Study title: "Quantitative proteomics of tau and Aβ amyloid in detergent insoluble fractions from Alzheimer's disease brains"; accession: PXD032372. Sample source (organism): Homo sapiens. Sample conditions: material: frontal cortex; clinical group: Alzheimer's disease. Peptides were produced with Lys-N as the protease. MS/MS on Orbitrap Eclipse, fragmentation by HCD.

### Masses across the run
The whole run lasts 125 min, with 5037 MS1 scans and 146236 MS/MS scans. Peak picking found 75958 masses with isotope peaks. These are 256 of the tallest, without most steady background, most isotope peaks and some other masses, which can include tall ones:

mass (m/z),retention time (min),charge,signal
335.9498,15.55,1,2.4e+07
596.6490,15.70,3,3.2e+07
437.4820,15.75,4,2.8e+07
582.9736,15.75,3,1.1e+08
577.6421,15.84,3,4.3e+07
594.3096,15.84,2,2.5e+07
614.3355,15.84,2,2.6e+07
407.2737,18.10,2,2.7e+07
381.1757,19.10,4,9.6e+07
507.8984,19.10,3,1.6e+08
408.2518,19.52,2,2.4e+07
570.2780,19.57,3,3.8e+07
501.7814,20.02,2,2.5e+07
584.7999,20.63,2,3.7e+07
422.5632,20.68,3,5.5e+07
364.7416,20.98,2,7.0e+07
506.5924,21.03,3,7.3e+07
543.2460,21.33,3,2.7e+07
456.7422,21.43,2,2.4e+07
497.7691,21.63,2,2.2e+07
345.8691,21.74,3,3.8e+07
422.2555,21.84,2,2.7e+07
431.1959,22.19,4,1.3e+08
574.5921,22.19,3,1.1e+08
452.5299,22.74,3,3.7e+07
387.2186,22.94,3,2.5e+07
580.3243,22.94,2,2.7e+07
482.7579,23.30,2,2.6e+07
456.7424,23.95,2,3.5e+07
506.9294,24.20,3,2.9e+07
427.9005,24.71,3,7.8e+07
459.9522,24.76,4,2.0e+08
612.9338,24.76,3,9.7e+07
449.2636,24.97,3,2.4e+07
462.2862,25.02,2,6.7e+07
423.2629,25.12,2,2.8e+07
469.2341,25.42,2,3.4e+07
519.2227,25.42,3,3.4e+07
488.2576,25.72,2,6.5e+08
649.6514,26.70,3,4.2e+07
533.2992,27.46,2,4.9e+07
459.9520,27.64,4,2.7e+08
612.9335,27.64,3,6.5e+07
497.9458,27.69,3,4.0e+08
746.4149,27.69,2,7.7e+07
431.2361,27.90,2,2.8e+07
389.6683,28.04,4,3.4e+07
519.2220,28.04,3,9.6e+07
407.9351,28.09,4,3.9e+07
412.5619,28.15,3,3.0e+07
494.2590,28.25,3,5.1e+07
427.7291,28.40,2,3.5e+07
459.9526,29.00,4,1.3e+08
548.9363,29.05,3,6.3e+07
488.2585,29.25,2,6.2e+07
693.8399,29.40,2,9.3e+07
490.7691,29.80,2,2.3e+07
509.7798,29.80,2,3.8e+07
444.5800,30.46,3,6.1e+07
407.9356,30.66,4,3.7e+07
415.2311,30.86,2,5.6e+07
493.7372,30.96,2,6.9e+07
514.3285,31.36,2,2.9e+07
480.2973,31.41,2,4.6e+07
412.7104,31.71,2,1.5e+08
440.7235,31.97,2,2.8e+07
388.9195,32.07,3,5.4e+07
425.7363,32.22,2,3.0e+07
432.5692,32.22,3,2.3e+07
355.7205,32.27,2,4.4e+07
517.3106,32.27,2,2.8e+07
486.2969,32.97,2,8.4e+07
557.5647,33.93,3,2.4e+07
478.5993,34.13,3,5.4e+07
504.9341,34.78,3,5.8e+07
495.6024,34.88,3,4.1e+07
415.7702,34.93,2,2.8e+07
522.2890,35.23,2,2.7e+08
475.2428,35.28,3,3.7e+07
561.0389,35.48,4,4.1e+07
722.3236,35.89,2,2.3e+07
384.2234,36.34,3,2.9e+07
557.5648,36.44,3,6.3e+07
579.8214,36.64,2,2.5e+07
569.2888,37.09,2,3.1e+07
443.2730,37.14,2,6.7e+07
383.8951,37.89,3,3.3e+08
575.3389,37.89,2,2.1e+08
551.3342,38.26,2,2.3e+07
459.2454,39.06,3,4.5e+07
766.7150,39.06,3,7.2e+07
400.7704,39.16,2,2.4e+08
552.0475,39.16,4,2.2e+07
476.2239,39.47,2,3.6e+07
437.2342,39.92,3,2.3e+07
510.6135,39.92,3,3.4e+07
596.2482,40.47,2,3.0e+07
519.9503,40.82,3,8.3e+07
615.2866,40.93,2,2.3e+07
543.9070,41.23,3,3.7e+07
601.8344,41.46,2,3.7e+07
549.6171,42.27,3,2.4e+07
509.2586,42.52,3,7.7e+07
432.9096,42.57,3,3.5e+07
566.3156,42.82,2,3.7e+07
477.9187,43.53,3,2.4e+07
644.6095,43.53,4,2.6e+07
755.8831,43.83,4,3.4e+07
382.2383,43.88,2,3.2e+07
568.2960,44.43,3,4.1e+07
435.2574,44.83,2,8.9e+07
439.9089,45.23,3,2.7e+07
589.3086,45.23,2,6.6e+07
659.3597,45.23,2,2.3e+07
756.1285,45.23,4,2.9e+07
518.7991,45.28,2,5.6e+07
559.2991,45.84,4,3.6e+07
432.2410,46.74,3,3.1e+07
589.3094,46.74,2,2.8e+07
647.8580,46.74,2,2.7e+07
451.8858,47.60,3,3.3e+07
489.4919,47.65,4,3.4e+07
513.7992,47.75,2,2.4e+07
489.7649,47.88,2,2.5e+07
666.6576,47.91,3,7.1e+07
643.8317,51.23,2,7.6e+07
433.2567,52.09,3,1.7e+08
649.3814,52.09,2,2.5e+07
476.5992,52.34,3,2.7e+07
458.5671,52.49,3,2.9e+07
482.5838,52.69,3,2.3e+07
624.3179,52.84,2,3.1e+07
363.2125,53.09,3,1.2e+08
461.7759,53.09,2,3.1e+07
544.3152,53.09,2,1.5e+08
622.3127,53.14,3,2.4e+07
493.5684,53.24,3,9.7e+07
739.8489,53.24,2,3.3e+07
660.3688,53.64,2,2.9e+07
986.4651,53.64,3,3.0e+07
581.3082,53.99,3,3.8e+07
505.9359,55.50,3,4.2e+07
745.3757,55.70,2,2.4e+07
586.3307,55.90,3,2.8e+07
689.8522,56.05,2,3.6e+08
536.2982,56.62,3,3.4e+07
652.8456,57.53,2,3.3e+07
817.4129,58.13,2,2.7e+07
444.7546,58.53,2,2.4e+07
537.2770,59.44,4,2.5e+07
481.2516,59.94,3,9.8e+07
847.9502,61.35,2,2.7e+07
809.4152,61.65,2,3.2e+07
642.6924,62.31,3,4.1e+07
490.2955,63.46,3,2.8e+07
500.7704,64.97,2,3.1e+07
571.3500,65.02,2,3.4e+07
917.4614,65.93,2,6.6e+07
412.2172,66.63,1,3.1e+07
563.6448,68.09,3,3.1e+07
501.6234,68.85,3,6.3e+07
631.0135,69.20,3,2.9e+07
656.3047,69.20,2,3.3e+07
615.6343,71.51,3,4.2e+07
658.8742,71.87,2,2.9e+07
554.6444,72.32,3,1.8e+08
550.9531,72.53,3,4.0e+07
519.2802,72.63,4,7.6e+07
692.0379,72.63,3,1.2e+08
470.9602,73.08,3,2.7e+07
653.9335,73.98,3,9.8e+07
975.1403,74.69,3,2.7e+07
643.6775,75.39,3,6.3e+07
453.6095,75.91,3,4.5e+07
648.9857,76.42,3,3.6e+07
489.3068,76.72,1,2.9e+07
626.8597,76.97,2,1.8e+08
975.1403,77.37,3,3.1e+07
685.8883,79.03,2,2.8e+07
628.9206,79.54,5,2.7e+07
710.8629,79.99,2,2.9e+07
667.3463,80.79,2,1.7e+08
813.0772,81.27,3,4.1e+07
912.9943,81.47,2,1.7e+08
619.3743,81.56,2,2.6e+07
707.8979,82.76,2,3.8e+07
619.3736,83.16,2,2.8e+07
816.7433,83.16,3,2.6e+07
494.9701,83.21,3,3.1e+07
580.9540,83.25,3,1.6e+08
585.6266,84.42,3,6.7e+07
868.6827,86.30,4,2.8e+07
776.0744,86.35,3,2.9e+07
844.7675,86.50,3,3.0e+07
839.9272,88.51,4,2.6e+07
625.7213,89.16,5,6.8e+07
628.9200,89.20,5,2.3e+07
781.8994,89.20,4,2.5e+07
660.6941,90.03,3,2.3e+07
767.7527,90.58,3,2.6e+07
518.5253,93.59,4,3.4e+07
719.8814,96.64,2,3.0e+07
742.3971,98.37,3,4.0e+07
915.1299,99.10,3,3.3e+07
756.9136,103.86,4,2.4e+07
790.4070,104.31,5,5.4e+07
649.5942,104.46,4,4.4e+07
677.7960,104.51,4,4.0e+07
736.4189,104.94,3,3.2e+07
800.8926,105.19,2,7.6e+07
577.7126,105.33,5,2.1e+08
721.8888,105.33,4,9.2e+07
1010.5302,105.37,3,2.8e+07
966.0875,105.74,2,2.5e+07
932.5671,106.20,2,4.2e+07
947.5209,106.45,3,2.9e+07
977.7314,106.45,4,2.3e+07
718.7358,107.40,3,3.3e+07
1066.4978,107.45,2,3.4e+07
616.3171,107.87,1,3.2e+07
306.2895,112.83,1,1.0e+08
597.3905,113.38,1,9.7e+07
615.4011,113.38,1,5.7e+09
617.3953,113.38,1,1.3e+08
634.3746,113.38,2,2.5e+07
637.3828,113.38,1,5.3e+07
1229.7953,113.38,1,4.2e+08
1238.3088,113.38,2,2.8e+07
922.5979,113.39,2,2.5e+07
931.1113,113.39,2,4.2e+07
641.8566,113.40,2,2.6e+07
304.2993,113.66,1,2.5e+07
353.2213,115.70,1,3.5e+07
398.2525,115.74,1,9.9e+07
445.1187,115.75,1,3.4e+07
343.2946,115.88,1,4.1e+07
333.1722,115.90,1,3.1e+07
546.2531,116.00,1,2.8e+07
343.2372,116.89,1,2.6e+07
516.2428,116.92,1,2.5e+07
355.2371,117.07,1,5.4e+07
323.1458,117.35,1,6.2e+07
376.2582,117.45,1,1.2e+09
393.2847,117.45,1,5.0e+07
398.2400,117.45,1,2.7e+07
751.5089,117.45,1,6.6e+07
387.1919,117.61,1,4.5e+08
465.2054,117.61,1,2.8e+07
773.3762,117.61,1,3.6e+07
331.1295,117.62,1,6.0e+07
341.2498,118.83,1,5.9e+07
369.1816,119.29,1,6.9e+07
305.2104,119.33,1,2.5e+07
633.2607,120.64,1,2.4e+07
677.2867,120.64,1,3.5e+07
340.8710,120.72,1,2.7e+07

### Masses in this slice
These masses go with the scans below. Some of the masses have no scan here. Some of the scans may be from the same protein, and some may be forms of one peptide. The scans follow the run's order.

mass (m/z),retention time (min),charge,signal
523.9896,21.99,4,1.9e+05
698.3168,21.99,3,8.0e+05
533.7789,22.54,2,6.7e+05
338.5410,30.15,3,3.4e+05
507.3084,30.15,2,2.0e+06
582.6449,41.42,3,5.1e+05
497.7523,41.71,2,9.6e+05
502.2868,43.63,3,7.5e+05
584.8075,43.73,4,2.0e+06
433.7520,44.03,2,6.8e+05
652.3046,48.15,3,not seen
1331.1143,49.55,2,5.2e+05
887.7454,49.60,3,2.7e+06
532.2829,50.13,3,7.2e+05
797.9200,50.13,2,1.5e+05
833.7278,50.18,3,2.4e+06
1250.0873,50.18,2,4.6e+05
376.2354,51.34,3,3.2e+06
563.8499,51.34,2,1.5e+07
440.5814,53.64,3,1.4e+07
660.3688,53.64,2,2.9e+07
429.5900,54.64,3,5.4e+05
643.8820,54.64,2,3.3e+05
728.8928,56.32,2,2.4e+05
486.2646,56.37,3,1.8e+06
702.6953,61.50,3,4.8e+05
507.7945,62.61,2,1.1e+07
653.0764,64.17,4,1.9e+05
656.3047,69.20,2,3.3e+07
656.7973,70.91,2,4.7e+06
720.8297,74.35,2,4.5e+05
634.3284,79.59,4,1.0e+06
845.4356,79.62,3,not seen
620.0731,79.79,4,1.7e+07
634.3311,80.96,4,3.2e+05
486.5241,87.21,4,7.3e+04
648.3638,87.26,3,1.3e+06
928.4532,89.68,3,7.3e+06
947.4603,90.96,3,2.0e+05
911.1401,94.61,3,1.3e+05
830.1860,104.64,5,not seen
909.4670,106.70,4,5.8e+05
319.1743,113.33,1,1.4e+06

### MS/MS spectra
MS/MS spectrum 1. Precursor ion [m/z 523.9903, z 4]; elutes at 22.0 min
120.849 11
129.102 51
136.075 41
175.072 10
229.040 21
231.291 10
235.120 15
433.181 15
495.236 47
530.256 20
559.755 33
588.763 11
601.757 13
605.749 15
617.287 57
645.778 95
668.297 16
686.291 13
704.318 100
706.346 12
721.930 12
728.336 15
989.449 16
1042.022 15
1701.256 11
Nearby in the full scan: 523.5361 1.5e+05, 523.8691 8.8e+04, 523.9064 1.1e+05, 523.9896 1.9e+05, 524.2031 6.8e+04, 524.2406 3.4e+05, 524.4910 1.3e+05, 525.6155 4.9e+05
Peptide: KEDRSASSGAEGDVSSEREP - 90%
Protein: D-aminoacyl-tRNA deacylase 1 (DTD1, Q8TEA8)
Marked peaks:
175.072  internal-SS
495.236  b10++
530.256  y4
559.755  b11++
617.287  y5
645.778  b13++
704.318  y6

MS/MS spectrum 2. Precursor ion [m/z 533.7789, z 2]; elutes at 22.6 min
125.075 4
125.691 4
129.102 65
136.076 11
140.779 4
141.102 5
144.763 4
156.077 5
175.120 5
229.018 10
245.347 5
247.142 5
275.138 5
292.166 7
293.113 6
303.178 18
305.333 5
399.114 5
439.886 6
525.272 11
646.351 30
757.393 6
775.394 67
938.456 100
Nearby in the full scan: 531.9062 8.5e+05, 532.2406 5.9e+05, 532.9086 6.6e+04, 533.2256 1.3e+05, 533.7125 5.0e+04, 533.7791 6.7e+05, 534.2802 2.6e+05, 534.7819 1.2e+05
Peptide: KYEITEQR - 99%
Protein: Large ribosomal subunit protein eL6 (RPL6, Q02878)
Marked peaks:
136.076  immonium Y
175.120  y1
275.138  b2-NH3
292.166  b2
293.113  internal-YE
303.178  y2
525.272  precursor-NH3++
646.351  y5
775.394  y6
938.456  y7

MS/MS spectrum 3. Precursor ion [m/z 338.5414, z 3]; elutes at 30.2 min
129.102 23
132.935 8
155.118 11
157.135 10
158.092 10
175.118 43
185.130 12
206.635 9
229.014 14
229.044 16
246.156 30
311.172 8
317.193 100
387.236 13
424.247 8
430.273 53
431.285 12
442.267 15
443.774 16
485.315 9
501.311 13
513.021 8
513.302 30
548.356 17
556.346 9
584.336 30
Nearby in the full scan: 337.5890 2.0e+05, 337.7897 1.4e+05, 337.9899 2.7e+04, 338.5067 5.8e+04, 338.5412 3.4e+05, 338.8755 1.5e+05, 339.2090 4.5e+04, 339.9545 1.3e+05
Peptide: KAIEAALAAR - 99%
Protein: Delta-1-pyrroline-5-carboxylate dehydrogenase, mitochondrial (ALDH4A1, P30038)
Marked peaks:
157.135  internal-AI-CO
158.092  y1-NH3
175.118  y1
185.130  internal-AI
246.156  y2
317.193  y3
424.247  b4-H2O
430.273  y4
442.267  b4
501.311  y5
513.302  b5
556.346  a6
584.336  b6

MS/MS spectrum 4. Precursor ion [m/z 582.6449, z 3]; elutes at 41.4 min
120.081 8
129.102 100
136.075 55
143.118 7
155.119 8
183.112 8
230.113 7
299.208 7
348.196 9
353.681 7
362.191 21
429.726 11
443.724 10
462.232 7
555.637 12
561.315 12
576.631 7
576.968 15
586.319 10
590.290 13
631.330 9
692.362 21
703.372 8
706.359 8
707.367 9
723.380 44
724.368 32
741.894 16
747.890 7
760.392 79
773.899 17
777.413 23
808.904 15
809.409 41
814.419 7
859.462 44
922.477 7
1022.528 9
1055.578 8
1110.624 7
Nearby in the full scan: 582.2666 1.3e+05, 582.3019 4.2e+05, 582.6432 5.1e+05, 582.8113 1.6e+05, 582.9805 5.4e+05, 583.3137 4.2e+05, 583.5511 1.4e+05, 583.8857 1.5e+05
Peptide: KAVADAIRTSLGPKGM[Oxidation]D - 90%
Protein: T-complex protein 1 subunit delta (CCT4, P50991)
Marked peaks:
183.112  b2-NH3
299.208  b3
561.315  precursor-CH4SO+++
576.631  precursor-H2O+++
576.968  precursor-NH3+++
631.330  y12++
692.362  y14-CH4SO++
724.368  y14++
773.899  y15++
777.413  y16-CH4SO++
809.409  y16++
Probable co-eluting peptide: KTQIDHYVGIARDQT (3+, m/z 582.30): b5 586.319, y5 590.290, y6 703.372, b6 723.380, y7 760.392, y8 859.462, y9 1022.528

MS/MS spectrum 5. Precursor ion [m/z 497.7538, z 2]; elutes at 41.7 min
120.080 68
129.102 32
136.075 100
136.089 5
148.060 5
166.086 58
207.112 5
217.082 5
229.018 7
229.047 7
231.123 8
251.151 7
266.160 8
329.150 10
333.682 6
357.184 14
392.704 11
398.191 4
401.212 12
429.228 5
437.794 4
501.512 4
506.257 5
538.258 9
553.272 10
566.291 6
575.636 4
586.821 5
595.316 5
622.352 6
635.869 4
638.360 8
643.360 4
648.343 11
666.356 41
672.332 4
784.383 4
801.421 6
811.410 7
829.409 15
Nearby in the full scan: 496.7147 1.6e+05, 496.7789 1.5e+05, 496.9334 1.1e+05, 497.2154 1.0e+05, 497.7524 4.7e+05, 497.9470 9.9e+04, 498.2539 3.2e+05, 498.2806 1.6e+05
Peptide: KHLTDAYF - 98%
Protein: Large ribosomal subunit protein eL6 (RPL6, Q02878)
Marked peaks:
120.080  immonium F
136.075  immonium Y
166.086  y1
217.082  internal-TD
251.151  internal-HL
266.160  b2
329.150  y2
333.682  b6++
595.316  b5
638.360  a6
648.343  b6-H2O
666.356  b6
811.410  b7-H2O

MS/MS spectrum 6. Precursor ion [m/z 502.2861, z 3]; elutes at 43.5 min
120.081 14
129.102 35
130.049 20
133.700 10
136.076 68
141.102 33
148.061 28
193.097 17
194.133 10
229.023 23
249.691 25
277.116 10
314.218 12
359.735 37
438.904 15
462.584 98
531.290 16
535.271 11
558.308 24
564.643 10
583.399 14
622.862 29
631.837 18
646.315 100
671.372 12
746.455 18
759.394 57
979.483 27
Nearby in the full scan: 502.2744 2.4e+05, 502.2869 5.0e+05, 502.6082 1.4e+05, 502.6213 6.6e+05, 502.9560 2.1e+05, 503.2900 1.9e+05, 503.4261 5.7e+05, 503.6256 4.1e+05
Peptide: [Carbamidomethyl]-KKLVGYLDRNLE - 35%; alternatively KK[Carbamidomethyl]LVGYLDRNLE - 35%
The fragments leave the site open.
Protein: Prosaposin (PSAP, P07602), if the peptide is right
Marked peaks for the leading candidate:
130.049  y1-H2O
136.076  immonium Y
148.061  y1
314.218  b2
531.290  y4
583.399  b5
622.862  b10++
646.315  y5
746.455  b6
759.394  y6
979.483  y8

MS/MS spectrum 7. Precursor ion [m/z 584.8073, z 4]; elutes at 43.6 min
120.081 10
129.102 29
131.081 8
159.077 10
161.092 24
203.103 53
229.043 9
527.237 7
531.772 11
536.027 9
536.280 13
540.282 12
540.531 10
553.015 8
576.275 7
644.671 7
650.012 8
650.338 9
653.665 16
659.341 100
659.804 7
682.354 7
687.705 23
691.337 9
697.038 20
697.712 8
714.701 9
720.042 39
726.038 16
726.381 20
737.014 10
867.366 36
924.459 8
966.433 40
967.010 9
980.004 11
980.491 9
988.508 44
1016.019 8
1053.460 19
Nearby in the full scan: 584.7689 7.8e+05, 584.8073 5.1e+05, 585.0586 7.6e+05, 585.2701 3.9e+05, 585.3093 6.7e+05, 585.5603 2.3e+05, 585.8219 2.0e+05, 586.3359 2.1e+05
Peptide: KGAYQDRDKPAQIRFSNISAA - 60%
Protein: T-complex protein 1 subunit delta (CCT4, P50991), if the peptide is right
Marked peaks:
120.081  b3-H2O++
161.092  y2
531.772  b9++
659.341  b17+++
691.337  y7-H2O
697.038  b18+++
726.038  b19+++
980.004  b17-NH3++
988.508  b17++

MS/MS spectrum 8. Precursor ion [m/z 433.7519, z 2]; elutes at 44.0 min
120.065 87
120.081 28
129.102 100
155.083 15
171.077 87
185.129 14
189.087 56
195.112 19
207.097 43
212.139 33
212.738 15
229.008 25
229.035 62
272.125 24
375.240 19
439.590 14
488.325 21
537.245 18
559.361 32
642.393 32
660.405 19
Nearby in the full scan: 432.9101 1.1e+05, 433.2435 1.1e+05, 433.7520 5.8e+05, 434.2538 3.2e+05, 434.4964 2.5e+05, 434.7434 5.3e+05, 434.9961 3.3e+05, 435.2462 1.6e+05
Peptide: KFVIATST - 99%
Protein: Large ribosomal subunit protein eL6 (RPL6, Q02878)
Marked peaks:
120.065  y1
120.081  immonium F
185.129  internal-IA
189.087  y2-H2O
207.097  y2
375.240  b3
488.325  b4
559.361  b5
642.393  b6-H2O
660.405  b6

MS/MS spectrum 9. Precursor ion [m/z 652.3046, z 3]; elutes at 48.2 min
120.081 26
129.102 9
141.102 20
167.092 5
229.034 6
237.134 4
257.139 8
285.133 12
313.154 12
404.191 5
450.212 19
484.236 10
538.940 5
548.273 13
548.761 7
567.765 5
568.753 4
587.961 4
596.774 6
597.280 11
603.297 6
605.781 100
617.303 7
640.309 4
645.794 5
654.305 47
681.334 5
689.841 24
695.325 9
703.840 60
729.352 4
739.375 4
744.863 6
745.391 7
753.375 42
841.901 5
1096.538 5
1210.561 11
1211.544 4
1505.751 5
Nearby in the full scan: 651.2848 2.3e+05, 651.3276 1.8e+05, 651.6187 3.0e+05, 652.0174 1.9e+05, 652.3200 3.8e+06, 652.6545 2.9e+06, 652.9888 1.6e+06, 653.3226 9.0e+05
Peptide: KGNM[Oxidation]M[Oxidation]SNFFGKAAMNKF - 35%; alternatively KGNM[Oxidation]MSNFFGKAAM[Oxidation]NKF - 5%; alternatively KGNMM[Oxidation]SNFFGKAAM[Oxidation]NKF - 5%
The fragments leave the site open.
Protein: DNA polymerase delta subunit 3 (POLD3, Q15054), if the peptide is right
Marked peaks for the leading candidate:
120.081  immonium F
681.334  y6
1210.561  b11-CH4SO

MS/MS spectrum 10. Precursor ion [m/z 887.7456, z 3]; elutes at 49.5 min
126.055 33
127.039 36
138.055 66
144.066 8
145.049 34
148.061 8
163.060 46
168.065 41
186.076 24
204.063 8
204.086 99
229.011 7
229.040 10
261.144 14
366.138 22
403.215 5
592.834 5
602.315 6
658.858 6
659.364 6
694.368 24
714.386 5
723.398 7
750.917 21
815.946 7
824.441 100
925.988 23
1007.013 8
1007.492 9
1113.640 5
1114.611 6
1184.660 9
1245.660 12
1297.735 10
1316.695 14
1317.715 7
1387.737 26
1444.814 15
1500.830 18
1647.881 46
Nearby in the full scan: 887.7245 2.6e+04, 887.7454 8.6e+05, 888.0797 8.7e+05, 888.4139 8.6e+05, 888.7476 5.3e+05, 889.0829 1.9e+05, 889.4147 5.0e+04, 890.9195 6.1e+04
Peptide: KN[Glycan:HexNAc2Hex5]STKQEILAALE - 90%
Protein: Prosaposin (PSAP, P07602)
Marked peaks:
138.055  HexNAc fragment
144.066  HexNAc fragment
148.061  y1
168.065  HexNAc-2H2O
186.076  HexNAc-H2O
204.086  HexNAc
261.144  y2
366.138  HexHexNAc
403.215  y4
592.834  b11++
658.858  y12++
659.364  y12++ isotope
824.441  Y1++
925.988  Y2++
1007.013  Y3++
1113.640  b10
1184.660  b11
1297.735  b12
1316.695  y12
1444.814  Y0
1647.881  Y1

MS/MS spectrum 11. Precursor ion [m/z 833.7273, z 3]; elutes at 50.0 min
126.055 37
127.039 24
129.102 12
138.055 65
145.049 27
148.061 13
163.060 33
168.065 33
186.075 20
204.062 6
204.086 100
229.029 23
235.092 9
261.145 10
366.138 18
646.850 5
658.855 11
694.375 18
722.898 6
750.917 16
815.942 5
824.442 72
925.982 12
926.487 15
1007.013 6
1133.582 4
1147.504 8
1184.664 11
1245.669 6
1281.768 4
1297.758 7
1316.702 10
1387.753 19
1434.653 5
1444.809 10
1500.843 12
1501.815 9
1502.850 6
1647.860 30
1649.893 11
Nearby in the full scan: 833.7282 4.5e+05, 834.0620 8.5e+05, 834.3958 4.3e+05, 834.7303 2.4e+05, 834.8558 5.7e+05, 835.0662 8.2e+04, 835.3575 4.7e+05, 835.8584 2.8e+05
Peptide: KN[Glycan:HexNAc2Hex4]STKQEILAALE - 90%
Protein: Prosaposin (PSAP, P07602)
Marked peaks:
138.055  HexNAc fragment
148.061  y1
168.065  HexNAc-2H2O
186.075  HexNAc-H2O
204.086  HexNAc
261.145  y2
366.138  HexHexNAc
658.855  y12++
722.898  Y0++
824.442  Y1++
925.982  Y2++
926.487  Y2++ isotope
1007.013  Y3++
1184.664  b11
1297.758  b12
1316.702  y12
1444.809  Y0

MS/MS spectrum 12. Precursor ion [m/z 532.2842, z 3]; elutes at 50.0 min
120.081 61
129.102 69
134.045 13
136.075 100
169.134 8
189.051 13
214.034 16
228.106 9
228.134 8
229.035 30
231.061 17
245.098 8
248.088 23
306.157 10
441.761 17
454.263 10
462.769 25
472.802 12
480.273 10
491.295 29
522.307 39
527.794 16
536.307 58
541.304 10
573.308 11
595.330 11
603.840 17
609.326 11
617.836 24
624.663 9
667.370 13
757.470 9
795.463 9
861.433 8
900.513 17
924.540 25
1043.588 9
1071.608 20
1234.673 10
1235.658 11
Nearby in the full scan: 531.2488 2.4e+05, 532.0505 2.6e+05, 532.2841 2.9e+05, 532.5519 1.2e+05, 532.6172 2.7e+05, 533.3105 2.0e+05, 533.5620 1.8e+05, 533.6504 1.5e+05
Peptide: KVLRNAAGNFYIND - 90%
Protein: Delta-1-pyrroline-5-carboxylate dehydrogenase, mitochondrial (ALDH4A1, P30038)
Marked peaks:
120.081  immonium F
134.045  y1
136.075  immonium Y
228.134  internal-IN
231.061  y2-NH3
248.088  y2
454.263  b9-NH3++
462.769  b9++
527.794  b10-NH3++
536.307  b10++
609.326  b11-NH3++
617.836  b11++
924.540  b9
1071.608  b10
1234.673  b11

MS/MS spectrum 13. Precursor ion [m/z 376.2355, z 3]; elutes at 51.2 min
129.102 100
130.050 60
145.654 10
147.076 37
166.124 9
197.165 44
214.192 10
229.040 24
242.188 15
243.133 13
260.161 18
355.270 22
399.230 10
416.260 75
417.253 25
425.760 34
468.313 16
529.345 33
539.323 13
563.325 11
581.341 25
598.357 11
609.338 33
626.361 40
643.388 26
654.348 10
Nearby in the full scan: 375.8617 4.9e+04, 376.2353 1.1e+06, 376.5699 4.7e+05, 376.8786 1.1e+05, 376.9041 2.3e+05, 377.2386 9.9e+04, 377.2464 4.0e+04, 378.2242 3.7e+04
Peptide: KILENLRLQ - 99%
Protein: Creatine kinase U-type, mitochondrial (CKMT1A, P12532) (or a close relative)
Marked peaks:
130.050  y1-NH3
147.076  y1
214.192  a2
242.188  b2
243.133  y2-NH3
260.161  y2
355.270  b3
416.260  y3
425.760  b7-NH3++
529.345  y4
598.357  b5
626.361  y5-NH3
643.388  y5

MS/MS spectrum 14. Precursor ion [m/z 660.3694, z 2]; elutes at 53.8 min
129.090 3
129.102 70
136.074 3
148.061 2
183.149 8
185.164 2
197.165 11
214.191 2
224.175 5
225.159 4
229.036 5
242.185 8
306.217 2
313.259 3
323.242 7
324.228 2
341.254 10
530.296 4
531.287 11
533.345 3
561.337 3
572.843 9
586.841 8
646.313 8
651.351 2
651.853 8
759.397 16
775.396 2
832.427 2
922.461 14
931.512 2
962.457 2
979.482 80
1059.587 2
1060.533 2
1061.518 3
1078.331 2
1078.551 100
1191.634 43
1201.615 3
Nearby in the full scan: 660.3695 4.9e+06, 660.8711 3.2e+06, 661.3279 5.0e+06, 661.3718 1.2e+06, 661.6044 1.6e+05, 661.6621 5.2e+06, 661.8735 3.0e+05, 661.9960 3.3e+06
Peptide: KLVGYLDRNLE - 99%
Protein: Prosaposin (PSAP, P07602)
Marked peaks:
136.074  immonium Y
148.061  y1
214.191  a2
224.175  b2-H2O
225.159  b2-NH3
242.185  b2
313.259  a3
323.242  b3-H2O
324.228  b3-NH3
341.254  b3
530.296  b9++
531.287  y4
533.345  a5
561.337  b5
586.841  b10++
646.313  y5
651.853  precursor-NH3++
759.397  y6
922.461  y7
962.457  y8-NH3
979.482  y8
1059.587  b9
1060.533  y9-H2O
1061.518  y9-NH3
1078.551  y9
1191.634  y10

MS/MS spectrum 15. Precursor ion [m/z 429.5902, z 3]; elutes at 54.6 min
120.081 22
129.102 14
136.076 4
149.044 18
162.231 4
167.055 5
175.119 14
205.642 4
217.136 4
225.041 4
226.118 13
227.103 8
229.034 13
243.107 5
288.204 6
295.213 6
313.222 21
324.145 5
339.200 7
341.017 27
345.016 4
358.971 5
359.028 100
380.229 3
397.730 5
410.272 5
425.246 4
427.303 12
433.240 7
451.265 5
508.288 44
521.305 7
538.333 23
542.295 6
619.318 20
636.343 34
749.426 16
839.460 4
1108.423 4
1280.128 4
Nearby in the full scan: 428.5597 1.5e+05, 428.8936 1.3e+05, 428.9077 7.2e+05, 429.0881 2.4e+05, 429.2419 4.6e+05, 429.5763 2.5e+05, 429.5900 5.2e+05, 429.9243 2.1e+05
Peptide: KAIPQLQGYLR - 99%
Protein: Large ribosomal subunit protein eL6 (RPL6, Q02878)
Marked peaks:
136.076  immonium Y
175.119  y1
205.642  b4++
226.118  internal-PQ
288.204  y2
295.213  b3-H2O
313.222  b3
339.200  internal-IPQ
410.272  b4
451.265  y3
508.288  y4
521.305  b5-NH3
538.333  b5
619.318  y5-NH3
636.343  y5
749.426  y6

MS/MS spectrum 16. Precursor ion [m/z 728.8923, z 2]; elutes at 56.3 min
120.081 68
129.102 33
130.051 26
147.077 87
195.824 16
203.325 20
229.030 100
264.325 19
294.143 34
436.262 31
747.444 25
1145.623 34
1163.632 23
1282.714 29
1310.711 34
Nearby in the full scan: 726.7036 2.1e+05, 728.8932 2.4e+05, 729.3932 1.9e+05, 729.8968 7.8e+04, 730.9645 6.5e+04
Peptide: KGIHPTIISESFQ - 90%
Protein: T-complex protein 1 subunit delta (CCT4, P50991)
Marked peaks:
120.081  immonium F
130.051  y1-NH3
147.077  y1
294.143  y2
436.262  b4
747.444  b7
1145.623  b11-H2O
1163.632  b11
1282.714  a12
1310.711  b12

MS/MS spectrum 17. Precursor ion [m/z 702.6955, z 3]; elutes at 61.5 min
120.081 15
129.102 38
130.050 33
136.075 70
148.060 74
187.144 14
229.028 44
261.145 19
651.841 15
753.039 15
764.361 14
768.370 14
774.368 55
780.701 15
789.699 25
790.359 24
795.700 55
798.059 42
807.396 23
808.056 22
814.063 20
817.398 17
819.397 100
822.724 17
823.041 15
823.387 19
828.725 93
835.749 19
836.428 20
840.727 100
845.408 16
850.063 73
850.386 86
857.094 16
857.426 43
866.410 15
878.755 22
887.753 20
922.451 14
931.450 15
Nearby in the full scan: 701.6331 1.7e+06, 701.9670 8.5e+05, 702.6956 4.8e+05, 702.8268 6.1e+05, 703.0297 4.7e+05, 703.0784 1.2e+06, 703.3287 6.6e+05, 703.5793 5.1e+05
Peptide: KM[Oxidation]IQDGKGDVTITNDGATIL - 60%
Protein: T-complex protein 1 subunit delta (CCT4, P50991), if the peptide is right
Marked peaks:
651.841  b12++
845.408  b16++
857.426  b8-NH3
922.451  b18-H2O++
931.450  b18++

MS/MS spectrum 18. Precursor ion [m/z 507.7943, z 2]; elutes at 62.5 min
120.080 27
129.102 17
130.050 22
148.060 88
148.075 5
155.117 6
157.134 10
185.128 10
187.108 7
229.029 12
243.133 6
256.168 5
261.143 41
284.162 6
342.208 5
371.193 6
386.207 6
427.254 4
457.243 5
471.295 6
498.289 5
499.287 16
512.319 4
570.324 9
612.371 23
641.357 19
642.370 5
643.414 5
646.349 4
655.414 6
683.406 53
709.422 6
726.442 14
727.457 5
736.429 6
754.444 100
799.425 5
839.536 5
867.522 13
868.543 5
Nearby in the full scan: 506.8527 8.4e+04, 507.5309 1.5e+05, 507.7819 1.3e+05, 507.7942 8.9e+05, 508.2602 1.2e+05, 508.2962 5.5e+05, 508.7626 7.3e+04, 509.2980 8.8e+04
Peptide: KQEILAALE - 99%
Protein: Prosaposin (PSAP, P07602)
Marked peaks:
130.050  y1-H2O
148.060  y1
157.134  internal-LA-CO
185.128  internal-LA
243.133  y2-H2O
261.143  y2
342.208  b6++
371.193  internal-QEI
386.207  b3
427.254  internal-EILA
471.295  a4
498.289  y5-H2O
499.287  b4
612.371  b5
655.414  a6
683.406  b6
736.429  b7-H2O
754.444  b7
839.536  a8
867.522  b8

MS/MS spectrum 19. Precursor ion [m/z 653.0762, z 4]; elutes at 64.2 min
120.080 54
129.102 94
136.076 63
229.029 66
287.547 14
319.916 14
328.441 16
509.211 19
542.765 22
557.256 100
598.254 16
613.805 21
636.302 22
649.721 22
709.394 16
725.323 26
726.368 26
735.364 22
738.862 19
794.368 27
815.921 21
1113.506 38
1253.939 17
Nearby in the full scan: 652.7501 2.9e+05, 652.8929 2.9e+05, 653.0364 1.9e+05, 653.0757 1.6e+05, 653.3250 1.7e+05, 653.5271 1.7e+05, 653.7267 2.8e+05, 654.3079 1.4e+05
Peptide: KEEPKEDIDVSILPQLEHC[Carbamidomethyl]SSR - 60%
Protein: Gamma-aminobutyric acid type B receptor subunit 1 (GABBR1, Q9UBS5), if the peptide is right
Marked peaks:
509.211  y4
542.765  b9++
557.256  y9++
613.805  y10++
1113.506  y9

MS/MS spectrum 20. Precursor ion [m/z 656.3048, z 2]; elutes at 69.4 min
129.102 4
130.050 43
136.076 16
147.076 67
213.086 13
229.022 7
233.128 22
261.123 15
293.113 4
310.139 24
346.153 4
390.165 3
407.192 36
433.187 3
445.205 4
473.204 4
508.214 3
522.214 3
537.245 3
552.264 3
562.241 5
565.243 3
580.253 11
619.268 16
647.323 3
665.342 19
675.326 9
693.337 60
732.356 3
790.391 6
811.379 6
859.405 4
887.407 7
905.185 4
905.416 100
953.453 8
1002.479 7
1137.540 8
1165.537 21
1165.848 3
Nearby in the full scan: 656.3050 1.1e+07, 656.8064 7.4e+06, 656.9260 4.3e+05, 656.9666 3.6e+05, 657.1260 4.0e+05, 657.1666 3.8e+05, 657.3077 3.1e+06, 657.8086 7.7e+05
Peptide: KGC[Carbamidomethyl]SFLPDPYQ - 99%
Protein: Prosaposin (PSAP, P07602)
Marked peaks:
130.050  y1-NH3
136.076  immonium Y
147.076  y1
213.086  internal-PD
233.128  internal-PY-CO
261.123  internal-PY
293.113  y2-NH3
310.139  y2
346.153  b3
390.165  y3-NH3
407.192  y3
433.187  b4
473.204  internal-PDPY
522.214  y4
562.241  b5-H2O
580.253  b5
619.268  y5
665.342  a6
675.326  b6-H2O
693.337  b6
732.356  y6
790.391  b7
887.407  b8-H2O
905.416  b8
1002.479  b9
1137.540  a10
1165.537  b10

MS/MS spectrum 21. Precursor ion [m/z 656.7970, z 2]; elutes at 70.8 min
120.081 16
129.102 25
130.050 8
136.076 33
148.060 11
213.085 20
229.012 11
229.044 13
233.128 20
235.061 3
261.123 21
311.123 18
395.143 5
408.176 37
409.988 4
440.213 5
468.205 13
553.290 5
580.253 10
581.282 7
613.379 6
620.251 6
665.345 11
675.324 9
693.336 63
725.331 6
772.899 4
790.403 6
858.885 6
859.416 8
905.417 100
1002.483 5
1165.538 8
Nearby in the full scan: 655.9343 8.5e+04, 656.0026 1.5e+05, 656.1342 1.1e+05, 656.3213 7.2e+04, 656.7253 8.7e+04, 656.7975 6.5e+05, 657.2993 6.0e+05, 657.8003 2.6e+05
Relative to scan 20, the neutral mass is about 0.98 Da heavier. The peaks in common include that scan's b5, b6, b7, b8, b9 and b10. Shifted by that mass: that scan's y1 to 148.060, y2 to 311.123, y3 to 408.176, y5 to 620.251.
Peptide: KGC[Carbamidomethyl]SFLPDPYQ[Deamidated] - 99%
Protein: Prosaposin (PSAP, P07602)
Marked peaks:
120.081  immonium F
130.050  y1-H2O
136.076  immonium Y
148.060  y1
213.085  internal-PD
233.128  internal-PY-CO
261.123  internal-PY
311.123  y2
408.176  y3
580.253  b5
620.251  y5
665.345  a6
675.324  b6-H2O
693.336  b6
790.403  b7
905.417  b8
1002.483  b9
1165.538  b10

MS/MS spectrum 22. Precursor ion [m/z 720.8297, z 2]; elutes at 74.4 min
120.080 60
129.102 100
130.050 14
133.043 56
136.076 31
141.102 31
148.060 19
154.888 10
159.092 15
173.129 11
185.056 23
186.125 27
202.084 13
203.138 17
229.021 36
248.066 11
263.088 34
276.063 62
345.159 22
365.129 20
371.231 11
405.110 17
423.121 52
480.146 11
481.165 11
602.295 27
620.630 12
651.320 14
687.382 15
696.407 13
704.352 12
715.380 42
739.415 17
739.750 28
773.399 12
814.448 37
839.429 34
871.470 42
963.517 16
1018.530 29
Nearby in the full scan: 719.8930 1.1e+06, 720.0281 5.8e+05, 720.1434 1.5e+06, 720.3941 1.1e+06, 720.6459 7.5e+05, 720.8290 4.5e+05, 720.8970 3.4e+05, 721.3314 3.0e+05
Peptide: KEIC[Carbamidomethyl]ALVGFC[Carbamidomethyl]DE - 99%
Protein: Prosaposin (PSAP, P07602)
Marked peaks:
120.080  immonium F
130.050  y1-H2O
133.043  immonium C(cam)
148.060  y1
263.088  y2
345.159  internal-IC[Carbamidomethyl]A
365.129  internal-GFC[Carbamidomethyl]
371.231  b3
405.110  y3-H2O
423.121  y3
602.295  b5
687.382  a6
715.380  b6
814.448  b7
871.470  b8
1018.530  b9

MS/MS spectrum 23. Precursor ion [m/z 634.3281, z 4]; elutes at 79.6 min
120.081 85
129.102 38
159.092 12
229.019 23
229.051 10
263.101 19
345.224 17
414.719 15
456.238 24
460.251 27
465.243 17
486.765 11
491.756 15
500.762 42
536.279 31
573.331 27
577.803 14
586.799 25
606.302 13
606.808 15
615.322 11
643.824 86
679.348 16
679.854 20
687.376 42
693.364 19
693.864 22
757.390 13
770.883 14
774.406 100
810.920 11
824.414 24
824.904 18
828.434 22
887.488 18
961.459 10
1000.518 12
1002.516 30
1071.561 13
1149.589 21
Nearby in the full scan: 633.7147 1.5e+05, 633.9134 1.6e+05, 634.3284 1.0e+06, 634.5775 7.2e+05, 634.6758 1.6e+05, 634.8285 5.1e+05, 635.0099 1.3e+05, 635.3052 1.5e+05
Peptide: KRGTGGVD[Carbamidomethyl]TAATGGVFDISNLDRLG - 40%; alternatively K[Carbamidomethyl]RGTGGVDTAATGGVFDISNLDRLG - 10%; alternatively [Carbamidomethyl]-KRGTGGVDTAATGGVFDISNLDRLG - 5%
The fragments leave the site open.
Protein: Creatine kinase U-type, mitochondrial (CKMT1A, P12532), if the peptide is right
Marked peaks for the leading candidate:
120.081  immonium F
263.101  internal-FD
345.224  y3
414.719  b8++
456.238  b9-H2O++
460.251  y4
465.243  b9++
491.756  b10-H2O++
500.762  b10++
536.279  b11++
573.331  y5
577.803  b12-H2O++
586.799  b12++
606.302  b13-H2O++
606.808  b13-NH3++
615.322  b13++
643.824  b14++
687.376  y6
693.364  b15++
693.864  b15++ isotope
757.390  y7-NH3
774.406  y7
824.414  b17++
828.434  b8
887.488  y8
1000.518  b10
1002.516  y9
1071.561  b11
1149.589  y10

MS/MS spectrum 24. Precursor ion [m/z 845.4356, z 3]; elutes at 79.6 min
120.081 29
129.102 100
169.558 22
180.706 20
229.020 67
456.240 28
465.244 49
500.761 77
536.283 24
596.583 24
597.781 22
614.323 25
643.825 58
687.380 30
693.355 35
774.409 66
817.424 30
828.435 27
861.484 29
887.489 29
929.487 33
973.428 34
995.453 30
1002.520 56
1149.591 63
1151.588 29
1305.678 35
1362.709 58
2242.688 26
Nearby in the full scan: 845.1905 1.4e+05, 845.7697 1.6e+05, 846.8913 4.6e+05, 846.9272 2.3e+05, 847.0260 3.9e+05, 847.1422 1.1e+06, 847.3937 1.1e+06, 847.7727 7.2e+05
Peptide: [Carbamidomethyl]-KRGTGGVDTAATGGVFDISNLDRLG - 50%; alternatively KRGTGGVD[Carbamidomethyl]TAATGGVFDISNLDRLG - 15%
The fragments leave the site open.
Protein: Creatine kinase U-type, mitochondrial (CKMT1A, P12532), if the peptide is right
Marked peaks for the leading candidate:
120.081  immonium F
456.240  b9-H2O++
465.244  b9++
500.761  b10++
536.283  b11++
643.825  b14++
687.380  y6
693.355  b15++
774.409  y7
828.435  b8
887.489  y8
929.487  b9
1002.520  y9
1149.591  y10
1305.678  y12
1362.709  y13

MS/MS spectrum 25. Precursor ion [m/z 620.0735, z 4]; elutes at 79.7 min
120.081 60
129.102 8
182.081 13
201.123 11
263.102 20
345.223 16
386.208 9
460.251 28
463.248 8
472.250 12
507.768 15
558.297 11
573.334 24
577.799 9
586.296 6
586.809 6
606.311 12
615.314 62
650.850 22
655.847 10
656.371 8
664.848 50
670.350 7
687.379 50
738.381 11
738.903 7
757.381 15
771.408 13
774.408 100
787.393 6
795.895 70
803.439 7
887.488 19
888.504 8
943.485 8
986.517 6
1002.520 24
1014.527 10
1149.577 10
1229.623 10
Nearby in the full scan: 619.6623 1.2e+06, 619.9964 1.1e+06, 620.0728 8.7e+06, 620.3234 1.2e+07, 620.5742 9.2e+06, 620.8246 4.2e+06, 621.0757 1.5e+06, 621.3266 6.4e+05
Peptide: KRGTGGVDTAATGGVFDISNLDRLG - 99%
Protein: Creatine kinase U-type, mitochondrial (CKMT1A, P12532)
Marked peaks:
120.081  immonium F
201.123  internal-IS
263.102  internal-FD
345.223  y3
386.208  b8++
460.251  y4
463.248  b10-H2O++
472.250  b10++
507.768  b11++
558.297  b12++
573.334  y5
577.799  b13-H2O++
586.809  b13++
606.311  b14-H2O++
615.314  b14++
655.847  b15-H2O++
664.848  b15++
670.350  y6-NH3
687.379  y6
738.381  b16++
757.381  y7-NH3
771.408  b8
774.408  y7
795.895  b17++
887.488  y8
943.485  b10
1002.520  y9
1014.527  b11
1149.577  y10
1229.623  b14

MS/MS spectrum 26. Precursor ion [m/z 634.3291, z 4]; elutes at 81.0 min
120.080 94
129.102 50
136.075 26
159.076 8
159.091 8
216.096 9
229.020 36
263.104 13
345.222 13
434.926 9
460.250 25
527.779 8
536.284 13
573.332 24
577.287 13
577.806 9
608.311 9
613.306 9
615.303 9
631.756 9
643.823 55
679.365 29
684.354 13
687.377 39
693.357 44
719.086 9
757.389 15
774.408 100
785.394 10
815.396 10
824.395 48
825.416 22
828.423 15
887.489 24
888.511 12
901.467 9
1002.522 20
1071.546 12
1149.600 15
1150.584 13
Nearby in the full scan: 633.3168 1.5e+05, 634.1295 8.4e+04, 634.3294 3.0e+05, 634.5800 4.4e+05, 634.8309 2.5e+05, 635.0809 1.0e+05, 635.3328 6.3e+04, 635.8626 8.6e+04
Peptide: KRGTGGVD[Carbamidomethyl]TAATGGVFDISNLDRLG - 50%; alternatively K[Carbamidomethyl]RGTGGVDTAATGGVFDISNLDRLG - 10%; alternatively [Carbamidomethyl]-KRGTGGVDTAATGGVFDISNLDRLG - 10%
The fragments leave the site open.
Protein: Creatine kinase U-type, mitochondrial (CKMT1A, P12532), if the peptide is right
Marked peaks for the leading candidate:
120.080  immonium F
159.076  internal-GT
216.096  internal-GTG
263.104  internal-FD
345.222  y3
460.250  y4
536.284  b11++
573.332  y5
577.806  b12-H2O++
615.303  b13++
643.823  b14++
684.354  b15-H2O++
687.377  y6
693.357  b15++
757.389  y7-NH3
774.408  y7
815.396  b17-H2O++
824.395  b17++
828.423  b8
887.489  y8
1002.522  y9
1071.546  b11
1149.600  y10

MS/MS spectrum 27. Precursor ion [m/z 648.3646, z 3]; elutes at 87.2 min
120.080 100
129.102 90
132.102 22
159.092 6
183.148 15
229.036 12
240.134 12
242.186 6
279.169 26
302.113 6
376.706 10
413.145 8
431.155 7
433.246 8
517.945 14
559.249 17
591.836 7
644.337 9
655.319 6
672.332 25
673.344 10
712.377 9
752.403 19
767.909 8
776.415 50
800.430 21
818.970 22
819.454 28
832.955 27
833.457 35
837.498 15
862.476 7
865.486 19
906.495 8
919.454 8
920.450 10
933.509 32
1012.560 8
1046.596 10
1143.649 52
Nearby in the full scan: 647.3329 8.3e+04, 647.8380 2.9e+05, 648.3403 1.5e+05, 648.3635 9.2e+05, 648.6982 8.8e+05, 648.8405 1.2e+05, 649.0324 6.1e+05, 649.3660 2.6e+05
Peptide: KEWDLKPIADRAQIFL - 99%
Protein: Delta-1-pyrroline-5-carboxylate dehydrogenase, mitochondrial (ALDH4A1, P30038)
Marked peaks:
120.080  immonium F
132.102  y1
159.092  immonium W
240.134  b2-H2O
242.186  internal-LK
279.169  y2
302.113  internal-WD
413.145  internal-EWD-H2O
431.155  internal-EWD
559.249  b4
644.337  a5
672.332  b5
712.377  b12++
767.909  b13-NH3++
776.415  b13++
800.430  b6
832.955  b14++
833.457  b14++ isotope
862.476  y7
906.495  b15++
933.509  y8
1046.596  y9
1143.649  y10

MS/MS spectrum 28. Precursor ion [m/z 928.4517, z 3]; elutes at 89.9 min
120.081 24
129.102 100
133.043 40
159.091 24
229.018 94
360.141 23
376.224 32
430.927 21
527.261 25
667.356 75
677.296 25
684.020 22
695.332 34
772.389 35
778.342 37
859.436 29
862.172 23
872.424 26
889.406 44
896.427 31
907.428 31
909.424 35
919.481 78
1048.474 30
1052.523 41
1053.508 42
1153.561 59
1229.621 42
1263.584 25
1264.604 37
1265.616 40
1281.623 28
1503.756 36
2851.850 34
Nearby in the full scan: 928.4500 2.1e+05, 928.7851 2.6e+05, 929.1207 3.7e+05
Peptide: KTTPTGWTLDQC[Carbamidomethyl]IQTGVDNPGHPFI - 90%
Protein: Creatine kinase U-type, mitochondrial (CKMT1A, P12532)
Marked peaks:
120.081  immonium F
133.043  immonium C(cam)
159.091  immonium W
376.224  y3
667.356  y6
695.332  b12++
772.389  b7
896.427  y8
1052.523  y10
1153.561  y11
1229.621  b11
1264.604  y12-NH3
1265.616  y12-NH3 isotope
1281.623  y12

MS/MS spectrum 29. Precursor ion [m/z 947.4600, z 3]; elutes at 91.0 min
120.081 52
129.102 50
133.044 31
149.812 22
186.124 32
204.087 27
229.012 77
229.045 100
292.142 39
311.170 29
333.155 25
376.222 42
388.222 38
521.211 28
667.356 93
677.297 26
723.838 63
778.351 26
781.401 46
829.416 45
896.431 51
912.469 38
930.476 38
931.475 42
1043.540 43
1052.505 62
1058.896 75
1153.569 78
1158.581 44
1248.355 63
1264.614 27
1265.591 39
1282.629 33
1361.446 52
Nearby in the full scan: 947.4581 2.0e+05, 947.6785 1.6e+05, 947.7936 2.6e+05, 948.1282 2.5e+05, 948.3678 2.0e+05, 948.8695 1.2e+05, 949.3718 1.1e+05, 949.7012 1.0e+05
Compared with scan 28, the neutral mass is about 57.02 Da heavier. The peaks in common include scan 28's y3, y6, y8, y10 and y11. Shifted by that mass, divided by the ion's charge: scan 28's b7 to 829.416, b12++ to 723.838.
Peptide: [Carbamidomethyl]-KTTPTGWTLDQC[Carbamidomethyl]IQTGVDNPGHPFI - 75%; alternatively K[Carbamidomethyl]TTPTGWTLDQC[Carbamidomethyl]IQTGVDNPGHPFI - 10%
The fragments leave the site open.
Protein: Creatine kinase U-type, mitochondrial (CKMT1A, P12532)
Marked peaks for the leading candidate:
120.081  immonium F
133.044  immonium C(cam)
186.124  b1
292.142  internal-PGH
376.222  y3
388.222  b3
667.356  y6
723.838  b12++
781.401  y7
829.416  b7
896.431  y8
912.469  b8-H2O
930.476  b8
931.475  b8 isotope
1043.540  b9
1052.505  y10
1153.569  y11
1158.581  b10
1264.614  y12-NH3

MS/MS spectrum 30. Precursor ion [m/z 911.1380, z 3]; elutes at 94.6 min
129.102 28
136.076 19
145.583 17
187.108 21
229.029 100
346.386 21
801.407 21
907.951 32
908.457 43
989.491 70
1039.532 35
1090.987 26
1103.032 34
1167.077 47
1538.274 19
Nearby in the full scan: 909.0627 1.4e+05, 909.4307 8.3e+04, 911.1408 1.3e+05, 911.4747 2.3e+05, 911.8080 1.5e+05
Peptide: KETFASTASQLHSNVVNYVQQIVAP - 90%
Protein: Aminopeptidase B (RNPEP, Q9H4A4)
Marked peaks:
136.076  immonium Y
187.108  y2
801.407  b15++
907.951  b17++
908.457  b17++ isotope
989.491  b18++
1103.032  b20++
1167.077  b21++

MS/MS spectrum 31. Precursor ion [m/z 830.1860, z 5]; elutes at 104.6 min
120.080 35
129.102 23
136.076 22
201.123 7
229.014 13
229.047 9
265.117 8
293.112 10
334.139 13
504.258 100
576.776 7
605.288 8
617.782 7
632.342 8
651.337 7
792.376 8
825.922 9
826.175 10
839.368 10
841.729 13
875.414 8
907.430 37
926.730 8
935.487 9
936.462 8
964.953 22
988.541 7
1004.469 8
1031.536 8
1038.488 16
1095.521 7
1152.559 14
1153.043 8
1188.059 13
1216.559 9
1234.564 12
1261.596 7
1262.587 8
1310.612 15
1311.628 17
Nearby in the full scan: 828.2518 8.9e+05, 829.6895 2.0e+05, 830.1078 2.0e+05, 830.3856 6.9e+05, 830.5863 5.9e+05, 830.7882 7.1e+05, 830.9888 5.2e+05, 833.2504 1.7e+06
Peptide: KTVGM[Oxidation]VAGDEETYEVFADLFDPVIQERHN[Deamidated]GYDPRTM - 85%
Protein: Creatine kinase U-type, mitochondrial (CKMT1A, P12532)
Marked peaks:
120.080  immonium F
136.076  immonium Y
201.123  internal-TV
265.117  internal-TY
293.112  internal-YE
334.139  internal-FAD
504.258  y4
605.288  y15+++
617.782  b12++
632.342  b6
792.376  y20+++
839.368  y7
875.414  b9
907.430  y15++
964.953  y16++
1004.469  b10
1038.488  y17++
1152.559  y19++
1188.059  y20++
1216.559  b12-H2O
1234.564  b12
1261.596  y21++

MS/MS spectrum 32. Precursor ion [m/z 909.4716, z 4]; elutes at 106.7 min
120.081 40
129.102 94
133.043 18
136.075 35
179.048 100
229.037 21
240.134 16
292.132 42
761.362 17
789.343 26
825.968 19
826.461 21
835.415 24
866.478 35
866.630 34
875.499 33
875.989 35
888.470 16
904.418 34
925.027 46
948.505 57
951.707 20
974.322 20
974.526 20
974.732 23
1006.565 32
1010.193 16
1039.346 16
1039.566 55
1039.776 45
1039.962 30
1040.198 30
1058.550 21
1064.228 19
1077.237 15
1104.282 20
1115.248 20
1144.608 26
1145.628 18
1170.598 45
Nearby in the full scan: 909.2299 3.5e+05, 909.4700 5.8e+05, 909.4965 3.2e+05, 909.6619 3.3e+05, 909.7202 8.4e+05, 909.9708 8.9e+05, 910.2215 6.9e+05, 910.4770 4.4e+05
Peptide: KEIVDSYLPVILDIIKGEM[Oxidation]SRPGEVC[Carbamidomethyl]SALNLC[Carbamidomethyl] - 55%
Protein: Prosaposin (PSAP, P07602), if the peptide is right
Marked peaks:
133.043  immonium C(cam)
136.075  immonium Y
179.048  y1
240.134  b2-H2O
292.132  y2
835.415  b7
948.505  b8
1077.237  b29+++
1115.248  b30+++
1144.608  b10

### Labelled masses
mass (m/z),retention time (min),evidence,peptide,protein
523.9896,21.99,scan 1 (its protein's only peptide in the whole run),KEDRSASSGAEGDVSSEREP,DTD1 (rests on one peptide)
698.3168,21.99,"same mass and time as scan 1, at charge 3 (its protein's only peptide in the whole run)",KEDRSASSGAEGDVSSEREP,DTD1 (rests on one peptide)
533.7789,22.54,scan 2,KYEITEQR,RPL6
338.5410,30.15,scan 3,KAIEAALAAR,ALDH4A1
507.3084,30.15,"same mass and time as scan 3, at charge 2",KAIEAALAAR,ALDH4A1
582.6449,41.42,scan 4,KAVADAIRTSLGPKGM[Oxidation]D,CCT4
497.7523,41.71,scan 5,KHLTDAYF,RPL6
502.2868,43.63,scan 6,[Carbamidomethyl]-KKLVGYLDRNLE (only a guess),"PSAP, if the peptide is right"
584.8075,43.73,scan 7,KGAYQDRDKPAQIRFSNISAA (uncertain),"CCT4, if the peptide is right"
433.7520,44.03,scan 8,KFVIATST,RPL6
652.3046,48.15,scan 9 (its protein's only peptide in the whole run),KGNM[Oxidation]M[Oxidation]SNFFGKAAMNKF (only a guess),"POLD3, if the peptide is right (rests on one peptide)"
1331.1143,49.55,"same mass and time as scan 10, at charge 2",KN[Glycan:HexNAc2Hex5]STKQEILAALE,PSAP
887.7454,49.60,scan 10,KN[Glycan:HexNAc2Hex5]STKQEILAALE,PSAP
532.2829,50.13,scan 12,KVLRNAAGNFYIND,ALDH4A1
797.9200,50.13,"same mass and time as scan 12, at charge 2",KVLRNAAGNFYIND,ALDH4A1
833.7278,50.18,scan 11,KN[Glycan:HexNAc2Hex4]STKQEILAALE,PSAP
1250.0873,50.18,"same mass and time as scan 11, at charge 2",KN[Glycan:HexNAc2Hex4]STKQEILAALE,PSAP
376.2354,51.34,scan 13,KILENLRLQ,CKMT1A (or a close relative)
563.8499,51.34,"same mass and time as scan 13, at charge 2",KILENLRLQ,CKMT1A (or a close relative)
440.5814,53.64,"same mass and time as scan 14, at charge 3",KLVGYLDRNLE,PSAP
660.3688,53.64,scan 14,KLVGYLDRNLE,PSAP
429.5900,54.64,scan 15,KAIPQLQGYLR,RPL6
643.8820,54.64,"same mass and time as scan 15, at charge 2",KAIPQLQGYLR,RPL6
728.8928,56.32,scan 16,KGIHPTIISESFQ,CCT4
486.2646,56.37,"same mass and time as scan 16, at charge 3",KGIHPTIISESFQ,CCT4
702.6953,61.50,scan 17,KM[Oxidation]IQDGKGDVTITNDGATIL (uncertain),"CCT4, if the peptide is right"
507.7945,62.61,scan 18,KQEILAALE,PSAP
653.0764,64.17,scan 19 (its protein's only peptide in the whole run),KEEPKEDIDVSILPQLEHC[Carbamidomethyl]SSR (uncertain),"GABBR1, if the peptide is right (rests on one peptide)"
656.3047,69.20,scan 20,KGC[Carbamidomethyl]SFLPDPYQ,PSAP
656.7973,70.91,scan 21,KGC[Carbamidomethyl]SFLPDPYQ[Deamidated],PSAP
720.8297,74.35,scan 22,KEIC[Carbamidomethyl]ALVGFC[Carbamidomethyl]DE,PSAP
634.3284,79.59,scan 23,KRGTGGVD[Carbamidomethyl]TAATGGVFDISNLDRLG (only a guess),"CKMT1A, if the peptide is right"
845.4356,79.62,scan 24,[Carbamidomethyl]-KRGTGGVDTAATGGVFDISNLDRLG (uncertain),"CKMT1A, if the peptide is right"
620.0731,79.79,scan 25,KRGTGGVDTAATGGVFDISNLDRLG,CKMT1A
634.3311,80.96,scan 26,KRGTGGVD[Carbamidomethyl]TAATGGVFDISNLDRLG (only a guess),"CKMT1A, if the peptide is right"
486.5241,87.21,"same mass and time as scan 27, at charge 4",KEWDLKPIADRAQIFL,ALDH4A1
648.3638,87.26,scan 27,KEWDLKPIADRAQIFL,ALDH4A1
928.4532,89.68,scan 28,KTTPTGWTLDQC[Carbamidomethyl]IQTGVDNPGHPFI,CKMT1A
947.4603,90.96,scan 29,[Carbamidomethyl]-KTTPTGWTLDQC[Carbamidomethyl]IQTGVDNPGHPFI (site uncertain),CKMT1A
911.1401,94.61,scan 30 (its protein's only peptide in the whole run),KETFASTASQLHSNVVNYVQQIVAP,RNPEP (rests on one peptide)
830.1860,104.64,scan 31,KTVGM[Oxidation]VAGDEETYEVFADLFDPVIQERHN[Deamidated]GYDPRTM,CKMT1A
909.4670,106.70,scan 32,KEIVDSYLPVILDIIKGEM[Oxidation]SRPGEVC[Carbamidomethyl]SALNLC[Carbamidomethyl] (uncertain),"PSAP, if the peptide is right"
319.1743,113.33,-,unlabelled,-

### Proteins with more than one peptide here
- Scans 2, 5, 8 and 15: 4 peptides of Large ribosomal subunit protein eL6 (RPL6, Q02878). These scans cover residues 192-199, 210-217, 239-246 and 262-272 of its 288 residues.
- Scans 3, 12 and 27: 3 peptides of Delta-1-pyrroline-5-carboxylate dehydrogenase, mitochondrial (ALDH4A1, P30038). These scans cover residues 104-129 and 495-508 of its 563 residues.
- Scans 4 and 16: 2 peptides of T-complex protein 1 subunit delta (CCT4, P50991). These scans cover residues 42-58 and 126-138 of its 539 residues. Scans 7 and 17 may belong here too.
- Scans 10, 11, 14, 18, 20, 21 and 22: 5 peptides of Prosaposin (PSAP, P07602). These scans cover residues 262-273 and 414-448 of its 524 residues. Scans 6 and 32 may belong here too.
- Scans 13, 25, 28, 29 and 31: 4 peptides of Creatine kinase U-type, mitochondrial (CKMT1A, P12532). These scans cover residues 78-138 and 343-376 of its 417 residues. 1 of the peptides could also come from a close relative. Scans 23, 24 and 26 may belong here too.